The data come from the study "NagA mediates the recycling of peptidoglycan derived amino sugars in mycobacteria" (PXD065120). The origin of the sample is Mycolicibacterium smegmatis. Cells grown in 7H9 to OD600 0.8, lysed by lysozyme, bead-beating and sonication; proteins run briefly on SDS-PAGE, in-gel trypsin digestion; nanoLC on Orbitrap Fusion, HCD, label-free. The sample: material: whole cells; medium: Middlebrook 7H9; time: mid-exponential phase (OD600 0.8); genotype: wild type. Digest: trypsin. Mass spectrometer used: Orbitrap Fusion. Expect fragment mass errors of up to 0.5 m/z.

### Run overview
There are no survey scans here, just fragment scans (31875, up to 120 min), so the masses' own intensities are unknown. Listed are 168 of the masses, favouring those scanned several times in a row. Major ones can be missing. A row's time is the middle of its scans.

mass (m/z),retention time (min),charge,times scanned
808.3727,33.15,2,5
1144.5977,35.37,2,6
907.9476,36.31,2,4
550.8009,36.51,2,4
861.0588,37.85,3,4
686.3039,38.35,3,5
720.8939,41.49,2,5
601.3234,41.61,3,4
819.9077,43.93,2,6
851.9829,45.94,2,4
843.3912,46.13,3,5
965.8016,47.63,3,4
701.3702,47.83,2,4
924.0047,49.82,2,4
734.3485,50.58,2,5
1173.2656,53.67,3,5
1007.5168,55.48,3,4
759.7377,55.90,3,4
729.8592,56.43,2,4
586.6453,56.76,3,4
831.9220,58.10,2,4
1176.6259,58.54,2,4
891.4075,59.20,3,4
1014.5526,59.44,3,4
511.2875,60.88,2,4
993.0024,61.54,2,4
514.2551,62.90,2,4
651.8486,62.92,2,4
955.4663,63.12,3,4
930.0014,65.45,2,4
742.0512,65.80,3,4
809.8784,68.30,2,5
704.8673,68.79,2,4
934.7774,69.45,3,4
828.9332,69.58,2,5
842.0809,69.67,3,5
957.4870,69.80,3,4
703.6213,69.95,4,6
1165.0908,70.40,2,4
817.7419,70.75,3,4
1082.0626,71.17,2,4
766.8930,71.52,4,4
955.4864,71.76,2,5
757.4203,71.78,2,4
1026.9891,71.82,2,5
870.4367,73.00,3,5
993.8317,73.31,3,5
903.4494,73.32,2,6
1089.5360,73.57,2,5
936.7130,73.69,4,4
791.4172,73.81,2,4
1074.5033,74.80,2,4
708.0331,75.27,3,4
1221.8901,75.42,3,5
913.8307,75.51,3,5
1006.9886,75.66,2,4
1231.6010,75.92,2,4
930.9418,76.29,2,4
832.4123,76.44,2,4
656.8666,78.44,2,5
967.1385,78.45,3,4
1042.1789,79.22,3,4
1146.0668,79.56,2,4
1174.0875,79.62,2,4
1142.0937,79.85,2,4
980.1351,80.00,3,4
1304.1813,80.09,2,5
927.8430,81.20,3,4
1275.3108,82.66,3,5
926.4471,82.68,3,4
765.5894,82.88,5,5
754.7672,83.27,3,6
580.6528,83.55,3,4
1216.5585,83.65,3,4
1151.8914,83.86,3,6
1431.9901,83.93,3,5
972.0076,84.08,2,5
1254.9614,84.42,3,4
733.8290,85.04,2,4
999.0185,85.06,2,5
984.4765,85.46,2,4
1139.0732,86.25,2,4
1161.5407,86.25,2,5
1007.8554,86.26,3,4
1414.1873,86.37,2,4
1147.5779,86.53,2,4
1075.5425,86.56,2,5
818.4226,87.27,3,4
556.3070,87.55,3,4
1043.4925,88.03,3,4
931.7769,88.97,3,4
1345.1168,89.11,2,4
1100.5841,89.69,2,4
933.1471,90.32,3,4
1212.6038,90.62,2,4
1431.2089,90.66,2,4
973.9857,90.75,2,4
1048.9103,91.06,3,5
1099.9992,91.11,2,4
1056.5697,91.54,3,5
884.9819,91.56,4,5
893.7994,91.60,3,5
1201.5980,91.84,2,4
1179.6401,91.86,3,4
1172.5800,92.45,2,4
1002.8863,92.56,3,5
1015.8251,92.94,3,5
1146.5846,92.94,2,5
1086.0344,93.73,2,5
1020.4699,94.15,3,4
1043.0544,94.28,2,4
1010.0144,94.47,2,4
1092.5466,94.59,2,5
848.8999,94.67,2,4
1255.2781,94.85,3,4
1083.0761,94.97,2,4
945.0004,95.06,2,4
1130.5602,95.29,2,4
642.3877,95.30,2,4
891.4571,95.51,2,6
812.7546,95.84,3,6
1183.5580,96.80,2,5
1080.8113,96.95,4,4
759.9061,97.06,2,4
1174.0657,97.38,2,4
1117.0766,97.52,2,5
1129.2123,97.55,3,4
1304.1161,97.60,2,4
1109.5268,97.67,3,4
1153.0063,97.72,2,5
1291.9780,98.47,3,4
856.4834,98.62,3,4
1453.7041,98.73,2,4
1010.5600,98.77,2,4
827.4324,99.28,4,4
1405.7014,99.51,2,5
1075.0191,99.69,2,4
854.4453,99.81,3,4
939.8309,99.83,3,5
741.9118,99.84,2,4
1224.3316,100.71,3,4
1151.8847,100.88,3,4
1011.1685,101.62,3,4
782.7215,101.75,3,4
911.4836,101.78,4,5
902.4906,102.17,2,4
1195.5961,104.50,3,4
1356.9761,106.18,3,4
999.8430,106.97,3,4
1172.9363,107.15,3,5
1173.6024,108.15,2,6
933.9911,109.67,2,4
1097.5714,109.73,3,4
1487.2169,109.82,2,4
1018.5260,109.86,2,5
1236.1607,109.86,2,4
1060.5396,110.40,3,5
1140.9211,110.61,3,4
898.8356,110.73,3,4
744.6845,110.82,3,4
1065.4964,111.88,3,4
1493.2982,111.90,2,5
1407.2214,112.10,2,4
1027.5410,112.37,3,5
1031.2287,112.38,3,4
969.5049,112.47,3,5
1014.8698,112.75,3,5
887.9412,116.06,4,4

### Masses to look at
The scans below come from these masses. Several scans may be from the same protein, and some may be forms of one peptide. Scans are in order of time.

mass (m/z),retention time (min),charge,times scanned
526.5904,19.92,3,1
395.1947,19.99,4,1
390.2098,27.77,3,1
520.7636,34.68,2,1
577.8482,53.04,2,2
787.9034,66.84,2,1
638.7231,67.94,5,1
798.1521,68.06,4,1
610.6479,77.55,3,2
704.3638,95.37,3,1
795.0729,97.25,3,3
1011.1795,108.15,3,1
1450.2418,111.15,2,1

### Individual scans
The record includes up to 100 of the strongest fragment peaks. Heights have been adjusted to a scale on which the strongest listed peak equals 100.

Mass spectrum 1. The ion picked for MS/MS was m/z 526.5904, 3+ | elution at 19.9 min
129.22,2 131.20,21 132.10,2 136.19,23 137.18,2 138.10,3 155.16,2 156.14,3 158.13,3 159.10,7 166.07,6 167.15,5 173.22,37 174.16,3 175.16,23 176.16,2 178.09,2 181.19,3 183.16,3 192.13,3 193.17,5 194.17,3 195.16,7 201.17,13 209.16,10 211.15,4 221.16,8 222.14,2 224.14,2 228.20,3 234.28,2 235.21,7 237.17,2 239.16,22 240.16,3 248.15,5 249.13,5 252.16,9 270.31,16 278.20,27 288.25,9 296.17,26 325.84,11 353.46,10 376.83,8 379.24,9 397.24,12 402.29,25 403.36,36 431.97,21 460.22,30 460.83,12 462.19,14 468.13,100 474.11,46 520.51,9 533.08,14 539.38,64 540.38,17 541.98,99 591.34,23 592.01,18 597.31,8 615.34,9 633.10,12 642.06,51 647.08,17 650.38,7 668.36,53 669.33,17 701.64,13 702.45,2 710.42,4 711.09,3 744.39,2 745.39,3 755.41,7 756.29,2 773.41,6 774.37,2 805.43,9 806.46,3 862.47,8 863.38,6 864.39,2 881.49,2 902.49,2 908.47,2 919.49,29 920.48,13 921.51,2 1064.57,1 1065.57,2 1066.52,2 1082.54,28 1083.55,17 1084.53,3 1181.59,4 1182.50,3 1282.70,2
Peptide: SAHTVYGGHEHNLR, probability 99%
Interpreted peaks:
131.20 → a2
136.19 → immonium Y
158.13 → y1-NH3
159.10 → b2
175.16 → y1
270.31 → y4^2+ or y2-H2O
278.20 → b3-H2O
288.25 → y2
296.17 → b3
379.24 → b4-H2O
397.24 → b4
402.29 → y3
403.36 → y6^2+
431.97 → y7^2+
460.22 → y8^2+
474.11 → y12^3+
520.51 → b10^2+
539.38 → y4
540.38 → y4 13C
541.98 → y9^2+
591.34 → y10^2+
642.06 → y11^2+
650.38 → y5-H2O
668.36 → y5
669.33 → y5 13C
710.42 → y12^2+
755.41 → b8-H2O
756.29 → b8-H2O 13C
773.41 → b8
774.37 → b8 13C
805.43 → y6
806.46 → y6 13C
862.47 → y7
902.49 → y8-NH3
919.49 → y8
920.48 → y8 13C
1065.57 → y9-NH3
1066.52 → y9-NH3 13C
1082.54 → y9
1083.55 → y9 13C
1181.59 → y10
1182.50 → y10 13C
1282.70 → y11

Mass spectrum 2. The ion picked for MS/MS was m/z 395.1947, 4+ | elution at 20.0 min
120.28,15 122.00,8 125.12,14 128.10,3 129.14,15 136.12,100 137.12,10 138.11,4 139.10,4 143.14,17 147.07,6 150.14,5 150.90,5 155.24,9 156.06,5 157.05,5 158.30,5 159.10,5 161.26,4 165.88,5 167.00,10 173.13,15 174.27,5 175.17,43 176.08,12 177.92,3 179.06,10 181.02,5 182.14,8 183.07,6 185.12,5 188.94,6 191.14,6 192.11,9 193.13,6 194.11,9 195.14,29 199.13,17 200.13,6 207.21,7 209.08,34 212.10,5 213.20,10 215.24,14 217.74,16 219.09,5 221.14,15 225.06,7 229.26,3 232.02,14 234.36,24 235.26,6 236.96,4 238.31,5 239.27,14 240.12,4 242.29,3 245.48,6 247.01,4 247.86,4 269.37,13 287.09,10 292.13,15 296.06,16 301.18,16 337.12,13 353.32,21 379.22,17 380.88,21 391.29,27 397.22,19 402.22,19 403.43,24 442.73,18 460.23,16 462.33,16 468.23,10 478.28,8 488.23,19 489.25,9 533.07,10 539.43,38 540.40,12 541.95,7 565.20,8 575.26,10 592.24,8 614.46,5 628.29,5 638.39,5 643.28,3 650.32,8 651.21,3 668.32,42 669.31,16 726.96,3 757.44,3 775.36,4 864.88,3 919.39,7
Same neutral mass as scan 1, at another charge and at about the same time. Shared peaks include scan 1's y1, y3, y4, y5, y6^2+, y8, y8^2+ and y9^2+.
Peptide: SAHTVYGGHEHNLR, probability 99%
Interpreted peaks:
136.12 → immonium Y
159.10 → b2
175.17 → y1
199.13 → b4^2+
296.06 → b3
379.22 → b4-H2O
397.22 → b4
402.22 → y3
403.43 → y6^2+
460.23 → y8^2+
478.28 → b5-H2O
539.43 → y4
540.40 → y4 13C
541.95 → y9^2+
650.32 → y5-H2O
651.21 → y5-H2O 13C
668.32 → y5
669.31 → y5 13C
919.39 → y8

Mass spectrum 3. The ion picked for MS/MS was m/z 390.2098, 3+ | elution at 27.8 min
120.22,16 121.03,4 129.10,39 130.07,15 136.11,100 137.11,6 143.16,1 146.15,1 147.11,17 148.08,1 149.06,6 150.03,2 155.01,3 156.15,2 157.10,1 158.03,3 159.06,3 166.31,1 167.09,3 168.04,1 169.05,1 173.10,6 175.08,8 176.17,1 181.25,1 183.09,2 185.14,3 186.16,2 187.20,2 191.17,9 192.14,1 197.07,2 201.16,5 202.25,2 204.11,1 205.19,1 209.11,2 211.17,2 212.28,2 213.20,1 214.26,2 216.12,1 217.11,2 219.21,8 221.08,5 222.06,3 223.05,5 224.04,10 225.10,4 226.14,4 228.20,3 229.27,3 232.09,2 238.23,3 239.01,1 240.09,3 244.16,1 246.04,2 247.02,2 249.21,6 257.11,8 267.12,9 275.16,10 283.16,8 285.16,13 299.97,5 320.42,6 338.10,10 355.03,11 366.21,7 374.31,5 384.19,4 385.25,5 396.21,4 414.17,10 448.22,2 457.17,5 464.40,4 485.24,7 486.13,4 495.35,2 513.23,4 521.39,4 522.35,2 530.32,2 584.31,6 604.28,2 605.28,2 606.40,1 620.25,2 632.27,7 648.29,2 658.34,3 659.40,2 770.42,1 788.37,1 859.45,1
Peptide: YFAEHFVKK, probability 95%
Interpreted peaks:
120.22 → immonium F
129.10 → y1-H2O
136.11 → immonium Y
147.11 → y1
275.16 → y2
283.16 → a2
374.31 → y3
521.39 → y4
658.34 → y5

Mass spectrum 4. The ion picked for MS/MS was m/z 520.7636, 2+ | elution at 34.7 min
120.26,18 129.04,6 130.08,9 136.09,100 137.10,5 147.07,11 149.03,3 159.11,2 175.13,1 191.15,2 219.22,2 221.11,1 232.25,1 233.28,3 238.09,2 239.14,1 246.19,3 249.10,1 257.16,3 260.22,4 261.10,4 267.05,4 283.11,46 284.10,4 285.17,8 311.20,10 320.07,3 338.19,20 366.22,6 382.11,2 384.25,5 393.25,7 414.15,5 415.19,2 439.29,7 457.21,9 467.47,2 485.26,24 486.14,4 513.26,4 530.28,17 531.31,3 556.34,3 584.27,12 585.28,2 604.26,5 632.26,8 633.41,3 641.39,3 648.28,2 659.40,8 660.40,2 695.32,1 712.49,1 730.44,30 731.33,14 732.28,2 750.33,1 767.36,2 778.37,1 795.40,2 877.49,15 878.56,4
Relative to scan 3, the neutral mass is about 128.09 Da lighter. Recurring here: that scan's y1. Shifted by that mass: scan 3's y3 to 246.19 (y2 here), y4 to 393.25 (y3 here), y5 to 530.28 (y4 here).
Peptide: YFAEHFVK, probability 99%
Interpreted peaks:
120.26 → immonium F
129.04 → y1-H2O
130.08 → y1-NH3
147.07 → y1
246.19 → y2
283.11 → a2
311.20 → b2
382.11 → b3
393.25 → y3
439.29 → y7^2+
513.26 → y4-NH3
530.28 → y4
531.31 → y4 13C
641.39 → y5-H2O
648.28 → b5
659.40 → y5
660.40 → y5 13C
730.44 → y6
731.33 → y6 13C
795.40 → b6
877.49 → y7
878.56 → y7 13C

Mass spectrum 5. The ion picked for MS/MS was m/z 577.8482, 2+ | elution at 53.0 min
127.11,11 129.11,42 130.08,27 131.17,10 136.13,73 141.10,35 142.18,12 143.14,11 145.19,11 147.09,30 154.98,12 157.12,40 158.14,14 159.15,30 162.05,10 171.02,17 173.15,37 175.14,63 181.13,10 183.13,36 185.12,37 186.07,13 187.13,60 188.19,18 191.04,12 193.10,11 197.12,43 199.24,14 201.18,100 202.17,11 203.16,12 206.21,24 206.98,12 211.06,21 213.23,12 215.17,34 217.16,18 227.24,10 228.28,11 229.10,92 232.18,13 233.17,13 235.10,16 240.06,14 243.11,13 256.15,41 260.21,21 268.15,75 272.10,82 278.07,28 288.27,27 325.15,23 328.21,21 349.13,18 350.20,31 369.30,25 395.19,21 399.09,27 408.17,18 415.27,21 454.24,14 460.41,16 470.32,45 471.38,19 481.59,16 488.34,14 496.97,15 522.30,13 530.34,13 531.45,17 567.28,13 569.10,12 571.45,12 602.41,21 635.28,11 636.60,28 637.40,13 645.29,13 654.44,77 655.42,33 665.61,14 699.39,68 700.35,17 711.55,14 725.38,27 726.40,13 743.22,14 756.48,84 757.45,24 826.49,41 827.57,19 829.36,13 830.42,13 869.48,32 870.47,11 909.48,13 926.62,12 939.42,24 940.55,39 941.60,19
Peptide: LTALGPAATLAR, probability 99%
Interpreted peaks:
157.12 → y1-H2O
175.14 → y1
187.13 → a2
197.12 → b2-H2O
215.17 → b2
268.15 → b3-H2O
350.20 → y7^2+
460.41 → y4
531.45 → y5
569.10 → precursor-H2O^2+
602.41 → y6
699.39 → y7
700.35 → y7 13C
756.48 → y8
757.45 → y8 13C
869.48 → y9
870.47 → y9 13C
909.48 → b10
940.55 → y10
941.60 → y10 13C

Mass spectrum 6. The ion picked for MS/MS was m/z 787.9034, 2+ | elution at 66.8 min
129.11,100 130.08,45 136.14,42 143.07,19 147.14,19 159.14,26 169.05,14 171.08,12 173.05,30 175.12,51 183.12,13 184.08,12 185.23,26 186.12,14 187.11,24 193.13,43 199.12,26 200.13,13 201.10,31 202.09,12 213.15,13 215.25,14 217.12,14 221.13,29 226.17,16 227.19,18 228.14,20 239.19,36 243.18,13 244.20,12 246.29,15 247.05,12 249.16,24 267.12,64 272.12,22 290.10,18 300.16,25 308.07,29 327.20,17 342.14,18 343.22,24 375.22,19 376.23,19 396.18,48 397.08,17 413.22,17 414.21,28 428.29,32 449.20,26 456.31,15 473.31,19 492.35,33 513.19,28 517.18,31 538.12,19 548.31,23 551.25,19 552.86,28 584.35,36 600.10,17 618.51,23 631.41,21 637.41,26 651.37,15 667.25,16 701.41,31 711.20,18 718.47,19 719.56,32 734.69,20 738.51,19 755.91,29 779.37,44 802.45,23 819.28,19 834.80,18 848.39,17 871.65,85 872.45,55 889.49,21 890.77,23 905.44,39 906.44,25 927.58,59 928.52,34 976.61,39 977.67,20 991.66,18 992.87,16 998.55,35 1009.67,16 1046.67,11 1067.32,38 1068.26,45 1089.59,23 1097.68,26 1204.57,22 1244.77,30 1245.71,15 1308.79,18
Peptide: HEFVATAVIDGLM[Oxidation]R, probability 99%
Interpreted peaks:
175.12 → y1
239.19 → a2
249.16 → b2-H2O
267.12 → b2
396.18 → b3-H2O
397.08 → b3-H2O 13C
414.21 → b3
428.29 → b8^2+
492.35 → y4
513.19 → b4
584.35 → b5
667.25 → b6-H2O
719.56 → y13^2+
779.37 → precursor-H2O^2+
802.45 → y7-NH3
819.28 → y7
991.66 → y9
1308.79 → y12

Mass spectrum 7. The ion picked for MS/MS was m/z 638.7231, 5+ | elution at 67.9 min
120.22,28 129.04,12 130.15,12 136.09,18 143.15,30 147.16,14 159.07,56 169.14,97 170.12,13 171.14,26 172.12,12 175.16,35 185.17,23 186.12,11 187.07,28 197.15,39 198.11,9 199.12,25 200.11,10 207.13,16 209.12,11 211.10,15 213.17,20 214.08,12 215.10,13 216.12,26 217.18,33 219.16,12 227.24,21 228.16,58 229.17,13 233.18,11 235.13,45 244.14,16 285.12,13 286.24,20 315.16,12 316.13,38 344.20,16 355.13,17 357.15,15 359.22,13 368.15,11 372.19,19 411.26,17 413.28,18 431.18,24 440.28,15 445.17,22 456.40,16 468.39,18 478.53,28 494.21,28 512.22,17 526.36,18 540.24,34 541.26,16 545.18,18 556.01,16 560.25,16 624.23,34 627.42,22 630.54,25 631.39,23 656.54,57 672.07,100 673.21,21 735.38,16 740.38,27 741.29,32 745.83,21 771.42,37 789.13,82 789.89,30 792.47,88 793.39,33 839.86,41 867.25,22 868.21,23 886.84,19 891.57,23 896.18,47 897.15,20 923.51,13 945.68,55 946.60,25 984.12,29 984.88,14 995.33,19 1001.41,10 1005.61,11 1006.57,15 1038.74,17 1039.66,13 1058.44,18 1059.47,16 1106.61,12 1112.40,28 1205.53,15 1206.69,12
Peptide: VQLDTDVPVFSVVLTPHHFHEHDEHVR, probability 99%
Interpreted peaks:
120.22 → immonium F
175.16 → y1
211.10 → b2-NH3
228.16 → b2
411.26 → y3
540.24 → y4
541.26 → y4 13C
672.07 → y10^2+
740.38 → y11^2+
771.42 → b7
789.13 → y12^2+
792.47 → y6
793.39 → y6 13C
839.86 → y13^2+
896.18 → y14^2+
945.68 → y15^2+
1038.74 → y17^2+
1058.44 → y8
1205.53 → y9
1206.69 → y9 13C

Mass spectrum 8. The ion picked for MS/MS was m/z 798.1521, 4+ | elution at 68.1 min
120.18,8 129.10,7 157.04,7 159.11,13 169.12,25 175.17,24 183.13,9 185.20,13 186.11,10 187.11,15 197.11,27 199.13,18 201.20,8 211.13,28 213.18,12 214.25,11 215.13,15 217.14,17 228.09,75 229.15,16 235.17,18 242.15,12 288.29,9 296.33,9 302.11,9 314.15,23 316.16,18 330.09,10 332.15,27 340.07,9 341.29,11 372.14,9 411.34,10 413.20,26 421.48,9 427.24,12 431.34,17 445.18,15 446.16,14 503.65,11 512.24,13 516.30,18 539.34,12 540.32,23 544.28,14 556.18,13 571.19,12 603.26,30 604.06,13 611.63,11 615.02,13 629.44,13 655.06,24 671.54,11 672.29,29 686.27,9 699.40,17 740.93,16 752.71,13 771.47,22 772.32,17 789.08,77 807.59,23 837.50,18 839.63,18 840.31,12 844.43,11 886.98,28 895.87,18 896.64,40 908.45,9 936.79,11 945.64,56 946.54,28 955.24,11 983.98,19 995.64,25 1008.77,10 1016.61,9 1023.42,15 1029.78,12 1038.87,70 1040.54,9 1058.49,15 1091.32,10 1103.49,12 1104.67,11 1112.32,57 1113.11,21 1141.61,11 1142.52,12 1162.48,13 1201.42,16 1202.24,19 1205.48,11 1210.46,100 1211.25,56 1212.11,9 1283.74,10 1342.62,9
Same neutral mass as scan 7, in a different charge state and at about the same time. Shared peaks include scan 7's y4, y8, y9, y12^2+, y13^2+, y14^2+, y15^2+ and y17^2+.
Peptide: VQLDTDVPVFSVVLTPHHFHEHDEHVR, probability 99%
Interpreted peaks:
120.18 → immonium F
157.04 → y1-H2O
175.17 → y1
211.13 → b2-NH3
228.09 → b2
341.29 → b3
411.34 → y3
540.32 → y4
603.26 → y9^2+
672.29 → b6
771.47 → b7
789.08 → y12^2+
807.59 → b15^2+
839.63 → y13^2+
895.87 → y14^2+
945.64 → y15^2+
1038.87 → y17^2+
1058.49 → y8
1112.32 → y18^2+
1205.48 → y9
1210.46 → y20^2+
1342.62 → y10

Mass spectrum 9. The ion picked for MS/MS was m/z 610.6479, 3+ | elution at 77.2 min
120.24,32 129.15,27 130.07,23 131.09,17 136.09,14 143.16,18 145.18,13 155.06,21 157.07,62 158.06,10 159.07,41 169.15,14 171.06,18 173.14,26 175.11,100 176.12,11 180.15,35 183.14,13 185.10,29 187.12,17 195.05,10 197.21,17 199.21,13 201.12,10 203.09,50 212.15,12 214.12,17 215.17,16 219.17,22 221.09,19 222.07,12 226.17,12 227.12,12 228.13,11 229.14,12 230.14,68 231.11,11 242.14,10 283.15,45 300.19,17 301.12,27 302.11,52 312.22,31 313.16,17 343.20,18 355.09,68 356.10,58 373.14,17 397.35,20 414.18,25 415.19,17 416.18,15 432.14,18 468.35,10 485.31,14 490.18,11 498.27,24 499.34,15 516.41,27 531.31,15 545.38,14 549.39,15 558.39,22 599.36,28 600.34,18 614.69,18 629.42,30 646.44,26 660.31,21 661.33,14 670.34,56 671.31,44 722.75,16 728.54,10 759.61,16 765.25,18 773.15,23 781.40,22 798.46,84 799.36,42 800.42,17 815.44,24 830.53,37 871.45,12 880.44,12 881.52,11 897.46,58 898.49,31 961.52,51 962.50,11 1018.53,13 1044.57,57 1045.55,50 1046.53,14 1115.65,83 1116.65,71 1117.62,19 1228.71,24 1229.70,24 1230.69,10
Peptide: SDVATQIAFVQATWHR, probability 99%
Interpreted peaks:
120.24 → immonium F
157.07 → y1-H2O or y2^2+
159.07 → immonium W
175.11 → y1
185.10 → b2-H2O
203.09 → b2
302.11 → b3
312.22 → y2
373.14 → b4
498.27 → y3
558.39 → y9^2+
599.36 → y4
670.34 → y5
765.25 → y13^2+
781.40 → y6-NH3
798.46 → y6
799.36 → y6 13C
880.44 → y7-NH3
897.46 → y7
898.49 → y7 13C
1044.57 → y8
1115.65 → y9
1116.65 → y9 13C
1228.71 → y10

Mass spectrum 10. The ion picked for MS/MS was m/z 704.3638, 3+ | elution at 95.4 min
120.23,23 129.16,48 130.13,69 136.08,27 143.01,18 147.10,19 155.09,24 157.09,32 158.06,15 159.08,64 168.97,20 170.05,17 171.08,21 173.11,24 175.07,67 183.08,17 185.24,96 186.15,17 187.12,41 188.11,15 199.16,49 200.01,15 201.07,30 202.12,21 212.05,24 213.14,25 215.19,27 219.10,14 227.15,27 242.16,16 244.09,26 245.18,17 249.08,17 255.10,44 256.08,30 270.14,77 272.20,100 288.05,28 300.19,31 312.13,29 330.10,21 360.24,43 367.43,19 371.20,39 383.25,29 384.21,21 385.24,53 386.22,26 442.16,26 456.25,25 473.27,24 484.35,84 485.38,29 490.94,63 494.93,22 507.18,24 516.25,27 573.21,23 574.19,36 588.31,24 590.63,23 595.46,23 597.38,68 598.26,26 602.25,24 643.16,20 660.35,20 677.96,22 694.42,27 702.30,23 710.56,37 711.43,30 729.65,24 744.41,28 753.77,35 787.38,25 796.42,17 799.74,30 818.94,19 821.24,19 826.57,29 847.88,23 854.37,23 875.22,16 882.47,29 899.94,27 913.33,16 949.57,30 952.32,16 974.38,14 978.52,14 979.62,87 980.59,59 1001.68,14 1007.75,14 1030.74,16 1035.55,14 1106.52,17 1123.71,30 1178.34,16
Peptide: LANSEASWEGSPGDLLVIPR, probability 99%
Interpreted peaks:
157.09 → y1-H2O or a2
159.08 → immonium W
175.07 → y1
185.24 → b2
272.20 → y2
385.24 → y3
484.35 → y4
485.38 → y4 13C
597.38 → y5
598.26 → y5 13C
710.56 → y6
882.47 → y8
979.62 → y9
980.59 → y9 13C
1123.71 → y11

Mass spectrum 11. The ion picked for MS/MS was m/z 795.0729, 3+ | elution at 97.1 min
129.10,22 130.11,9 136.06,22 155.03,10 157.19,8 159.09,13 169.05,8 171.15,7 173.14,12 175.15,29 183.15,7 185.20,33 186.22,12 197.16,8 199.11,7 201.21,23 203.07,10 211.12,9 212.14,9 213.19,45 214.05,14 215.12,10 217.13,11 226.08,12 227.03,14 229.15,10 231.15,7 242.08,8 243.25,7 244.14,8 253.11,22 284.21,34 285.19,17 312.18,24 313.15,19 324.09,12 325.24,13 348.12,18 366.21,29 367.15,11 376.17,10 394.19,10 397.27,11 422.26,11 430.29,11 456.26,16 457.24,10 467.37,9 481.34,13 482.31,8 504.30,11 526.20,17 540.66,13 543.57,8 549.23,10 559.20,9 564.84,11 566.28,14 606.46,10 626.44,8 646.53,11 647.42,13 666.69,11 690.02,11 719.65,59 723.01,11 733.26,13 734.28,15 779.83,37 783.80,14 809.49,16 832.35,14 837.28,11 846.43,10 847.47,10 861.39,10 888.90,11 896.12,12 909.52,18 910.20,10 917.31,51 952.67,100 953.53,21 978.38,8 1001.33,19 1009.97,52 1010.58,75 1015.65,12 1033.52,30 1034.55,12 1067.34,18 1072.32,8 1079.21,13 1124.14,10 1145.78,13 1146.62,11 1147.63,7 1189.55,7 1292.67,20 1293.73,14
Peptide: SGPPQVPWLEPDVGDHLEALAR, probability 90%
Interpreted peaks:
157.19 → y1-H2O
159.09 → immonium W
175.15 → y1
229.15 → y2-NH3
242.08 → b3
430.29 → y4
467.37 → b5
549.23 → b6-NH3
559.20 → y5
566.28 → b6
809.49 → y7
909.52 → y16^2+
1292.67 → y12
1293.73 → y12 13C

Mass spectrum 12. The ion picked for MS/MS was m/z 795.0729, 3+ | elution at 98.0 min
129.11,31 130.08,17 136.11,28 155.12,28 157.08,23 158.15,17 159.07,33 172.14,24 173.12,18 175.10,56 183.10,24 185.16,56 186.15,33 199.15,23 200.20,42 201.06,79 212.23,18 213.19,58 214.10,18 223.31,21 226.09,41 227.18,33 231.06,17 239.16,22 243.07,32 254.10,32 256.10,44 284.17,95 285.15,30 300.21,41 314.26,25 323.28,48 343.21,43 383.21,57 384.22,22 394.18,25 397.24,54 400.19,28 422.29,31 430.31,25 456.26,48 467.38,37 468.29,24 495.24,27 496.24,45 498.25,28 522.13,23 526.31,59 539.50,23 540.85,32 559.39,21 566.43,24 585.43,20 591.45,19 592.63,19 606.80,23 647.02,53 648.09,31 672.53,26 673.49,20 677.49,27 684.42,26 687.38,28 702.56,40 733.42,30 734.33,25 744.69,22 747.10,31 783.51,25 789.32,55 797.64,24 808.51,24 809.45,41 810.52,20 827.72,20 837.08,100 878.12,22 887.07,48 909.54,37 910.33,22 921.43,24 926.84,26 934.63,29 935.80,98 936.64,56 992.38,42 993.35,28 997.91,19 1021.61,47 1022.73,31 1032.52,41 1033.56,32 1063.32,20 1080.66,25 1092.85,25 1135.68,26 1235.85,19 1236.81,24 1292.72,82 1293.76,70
The same precursor as scan 11. The peaks in common include scan 11's b5, b6, y1, y4, y5, y7, y12 and y16^2+.
Peptide: SGPPQVPWLEPDVGDHLEALAR, probability 90%
Interpreted peaks:
157.08 → y1-H2O
159.07 → immonium W
175.10 → y1
430.31 → y4
467.38 → b5
559.39 → y5
566.43 → b6
606.80 → y16^3+
647.02 → y12^2+
672.53 → y6
789.32 → precursor-H2O^3+
809.45 → y7
810.52 → y7 13C
909.54 → y16^2+
1080.66 → y10
1292.72 → y12
1293.76 → y12 13C

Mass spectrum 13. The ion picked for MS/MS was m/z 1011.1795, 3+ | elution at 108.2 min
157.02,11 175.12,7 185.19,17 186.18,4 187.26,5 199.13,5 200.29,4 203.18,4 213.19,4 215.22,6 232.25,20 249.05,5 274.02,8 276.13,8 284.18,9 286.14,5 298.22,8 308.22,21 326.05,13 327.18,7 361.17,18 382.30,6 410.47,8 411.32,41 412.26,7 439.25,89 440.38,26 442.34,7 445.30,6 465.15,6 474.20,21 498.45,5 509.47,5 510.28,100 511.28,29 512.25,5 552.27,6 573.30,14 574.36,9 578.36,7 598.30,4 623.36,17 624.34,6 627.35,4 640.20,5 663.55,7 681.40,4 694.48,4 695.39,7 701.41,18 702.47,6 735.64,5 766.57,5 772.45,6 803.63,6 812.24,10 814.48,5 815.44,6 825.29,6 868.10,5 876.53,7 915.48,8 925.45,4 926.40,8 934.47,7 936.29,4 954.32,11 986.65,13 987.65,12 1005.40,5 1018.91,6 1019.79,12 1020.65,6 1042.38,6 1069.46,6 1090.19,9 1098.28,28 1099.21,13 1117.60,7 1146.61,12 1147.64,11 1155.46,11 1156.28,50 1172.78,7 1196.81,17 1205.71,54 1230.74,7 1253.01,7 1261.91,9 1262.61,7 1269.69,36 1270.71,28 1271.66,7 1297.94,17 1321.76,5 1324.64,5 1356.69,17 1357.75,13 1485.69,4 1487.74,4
Peptide: [Gln->pyro-Glu]-QTLIALVDGTGLDEHESPGEATLQVIEGR, probability 99%
Interpreted peaks:
157.02 → y1-H2O
175.12 → y1
213.19 → b2
232.25 → y2
298.22 → a3
308.22 → b3-H2O
326.05 → b3
361.17 → y3
411.32 → a4
439.25 → b4
440.38 → b4 13C
474.20 → y4
510.28 → b5
511.28 → b5 13C
573.30 → y5
623.36 → b6
624.34 → b6 13C
694.48 → a7
701.41 → y6
702.47 → y6 13C
812.24 → y15^2+
814.48 → y7
915.48 → y8
986.65 → y9
1018.91 → y19^2+
1069.46 → y20^2+
1098.28 → y21^2+
1146.61 → y22-H2O^2+
1155.46 → y22^2+
1261.91 → y24^2+
1262.61 → b13-H2O
1269.69 → y12
1270.71 → y12 13C
1356.69 → y13
1357.75 → y13 13C
1485.69 → y14

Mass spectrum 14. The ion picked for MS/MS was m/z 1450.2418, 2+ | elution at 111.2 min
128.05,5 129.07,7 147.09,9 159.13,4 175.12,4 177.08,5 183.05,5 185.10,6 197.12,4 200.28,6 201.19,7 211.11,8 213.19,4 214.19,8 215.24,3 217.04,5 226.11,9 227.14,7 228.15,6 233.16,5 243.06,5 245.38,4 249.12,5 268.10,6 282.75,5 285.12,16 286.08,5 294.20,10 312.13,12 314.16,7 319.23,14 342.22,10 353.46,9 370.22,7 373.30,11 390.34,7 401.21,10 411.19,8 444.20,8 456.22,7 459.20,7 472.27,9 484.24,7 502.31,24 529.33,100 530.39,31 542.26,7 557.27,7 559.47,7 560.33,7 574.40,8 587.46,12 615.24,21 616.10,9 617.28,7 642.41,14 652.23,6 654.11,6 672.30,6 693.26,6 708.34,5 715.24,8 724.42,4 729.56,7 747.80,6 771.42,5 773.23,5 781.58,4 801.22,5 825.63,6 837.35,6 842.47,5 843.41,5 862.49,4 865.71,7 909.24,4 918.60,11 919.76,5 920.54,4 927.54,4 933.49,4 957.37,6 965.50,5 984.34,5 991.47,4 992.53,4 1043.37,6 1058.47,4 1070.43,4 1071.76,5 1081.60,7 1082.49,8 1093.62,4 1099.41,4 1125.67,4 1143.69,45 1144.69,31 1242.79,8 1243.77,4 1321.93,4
Peptide: INGLGFSSDTLEFFEVPGAFEIPLTAK, probability 90%
Interpreted peaks:
129.07 → y1-H2O
147.09 → y1
201.19 → y2-NH3
211.11 → b2-NH3
228.15 → b2
268.10 → b3-NH3
285.12 → b3
319.23 → y3
370.22 → a4
529.33 → y5
530.39 → y5 13C
574.40 → a6
642.41 → y6
672.30 → b7-NH3
771.42 → y7
918.60 → y8
919.76 → y8 13C
992.53 → b10
1125.67 → y11-H2O
1143.69 → y11
1144.69 → y11 13C
1242.79 → y12
1243.77 → y12 13C

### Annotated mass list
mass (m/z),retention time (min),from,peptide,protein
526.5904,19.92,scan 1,SAHTVYGGHEHNLR,Cupin domain protein (A0R452)
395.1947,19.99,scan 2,SAHTVYGGHEHNLR,Cupin domain protein (A0R452)
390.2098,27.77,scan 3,YFAEHFVKK,ribH
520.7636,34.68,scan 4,YFAEHFVK,ribH
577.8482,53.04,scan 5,LTALGPAATLAR,xseA
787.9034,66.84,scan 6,HEFVATAVIDGLM[Oxidation]R,ribH
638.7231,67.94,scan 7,VQLDTDVPVFSVVLTPHHFHEHDEHVR,ribH
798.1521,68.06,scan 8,VQLDTDVPVFSVVLTPHHFHEHDEHVR,ribH
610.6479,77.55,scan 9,SDVATQIAFVQATWHR,ribH
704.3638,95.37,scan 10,LANSEASWEGSPGDLLVIPR,Cupin domain protein (A0R452)
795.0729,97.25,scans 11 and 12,SGPPQVPWLEPDVGDHLEALAR,cpfC
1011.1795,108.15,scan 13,[Gln->pyro-Glu]-QTLIALVDGTGLDEHESPGEATLQVIEGR,Cupin domain protein (A0R452)
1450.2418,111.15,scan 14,INGLGFSSDTLEFFEVPGAFEIPLTAK,ribH

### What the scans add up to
- Scans 1, 2, 10 and 13: 3 peptides of Cupin domain protein (MSMEG_5707, A0R452). These scans cover residues 28-70 and 73-92 of its 117 residues.
- Scans 3, 4, 6, 7, 8, 9 and 14: 6 peptides of 6,7-dimethyl-8-ribityllumazine synthase (ribH, A0R6M2). These scans cover residues 2-17, 31-57 and 82-131 of its 150 residues.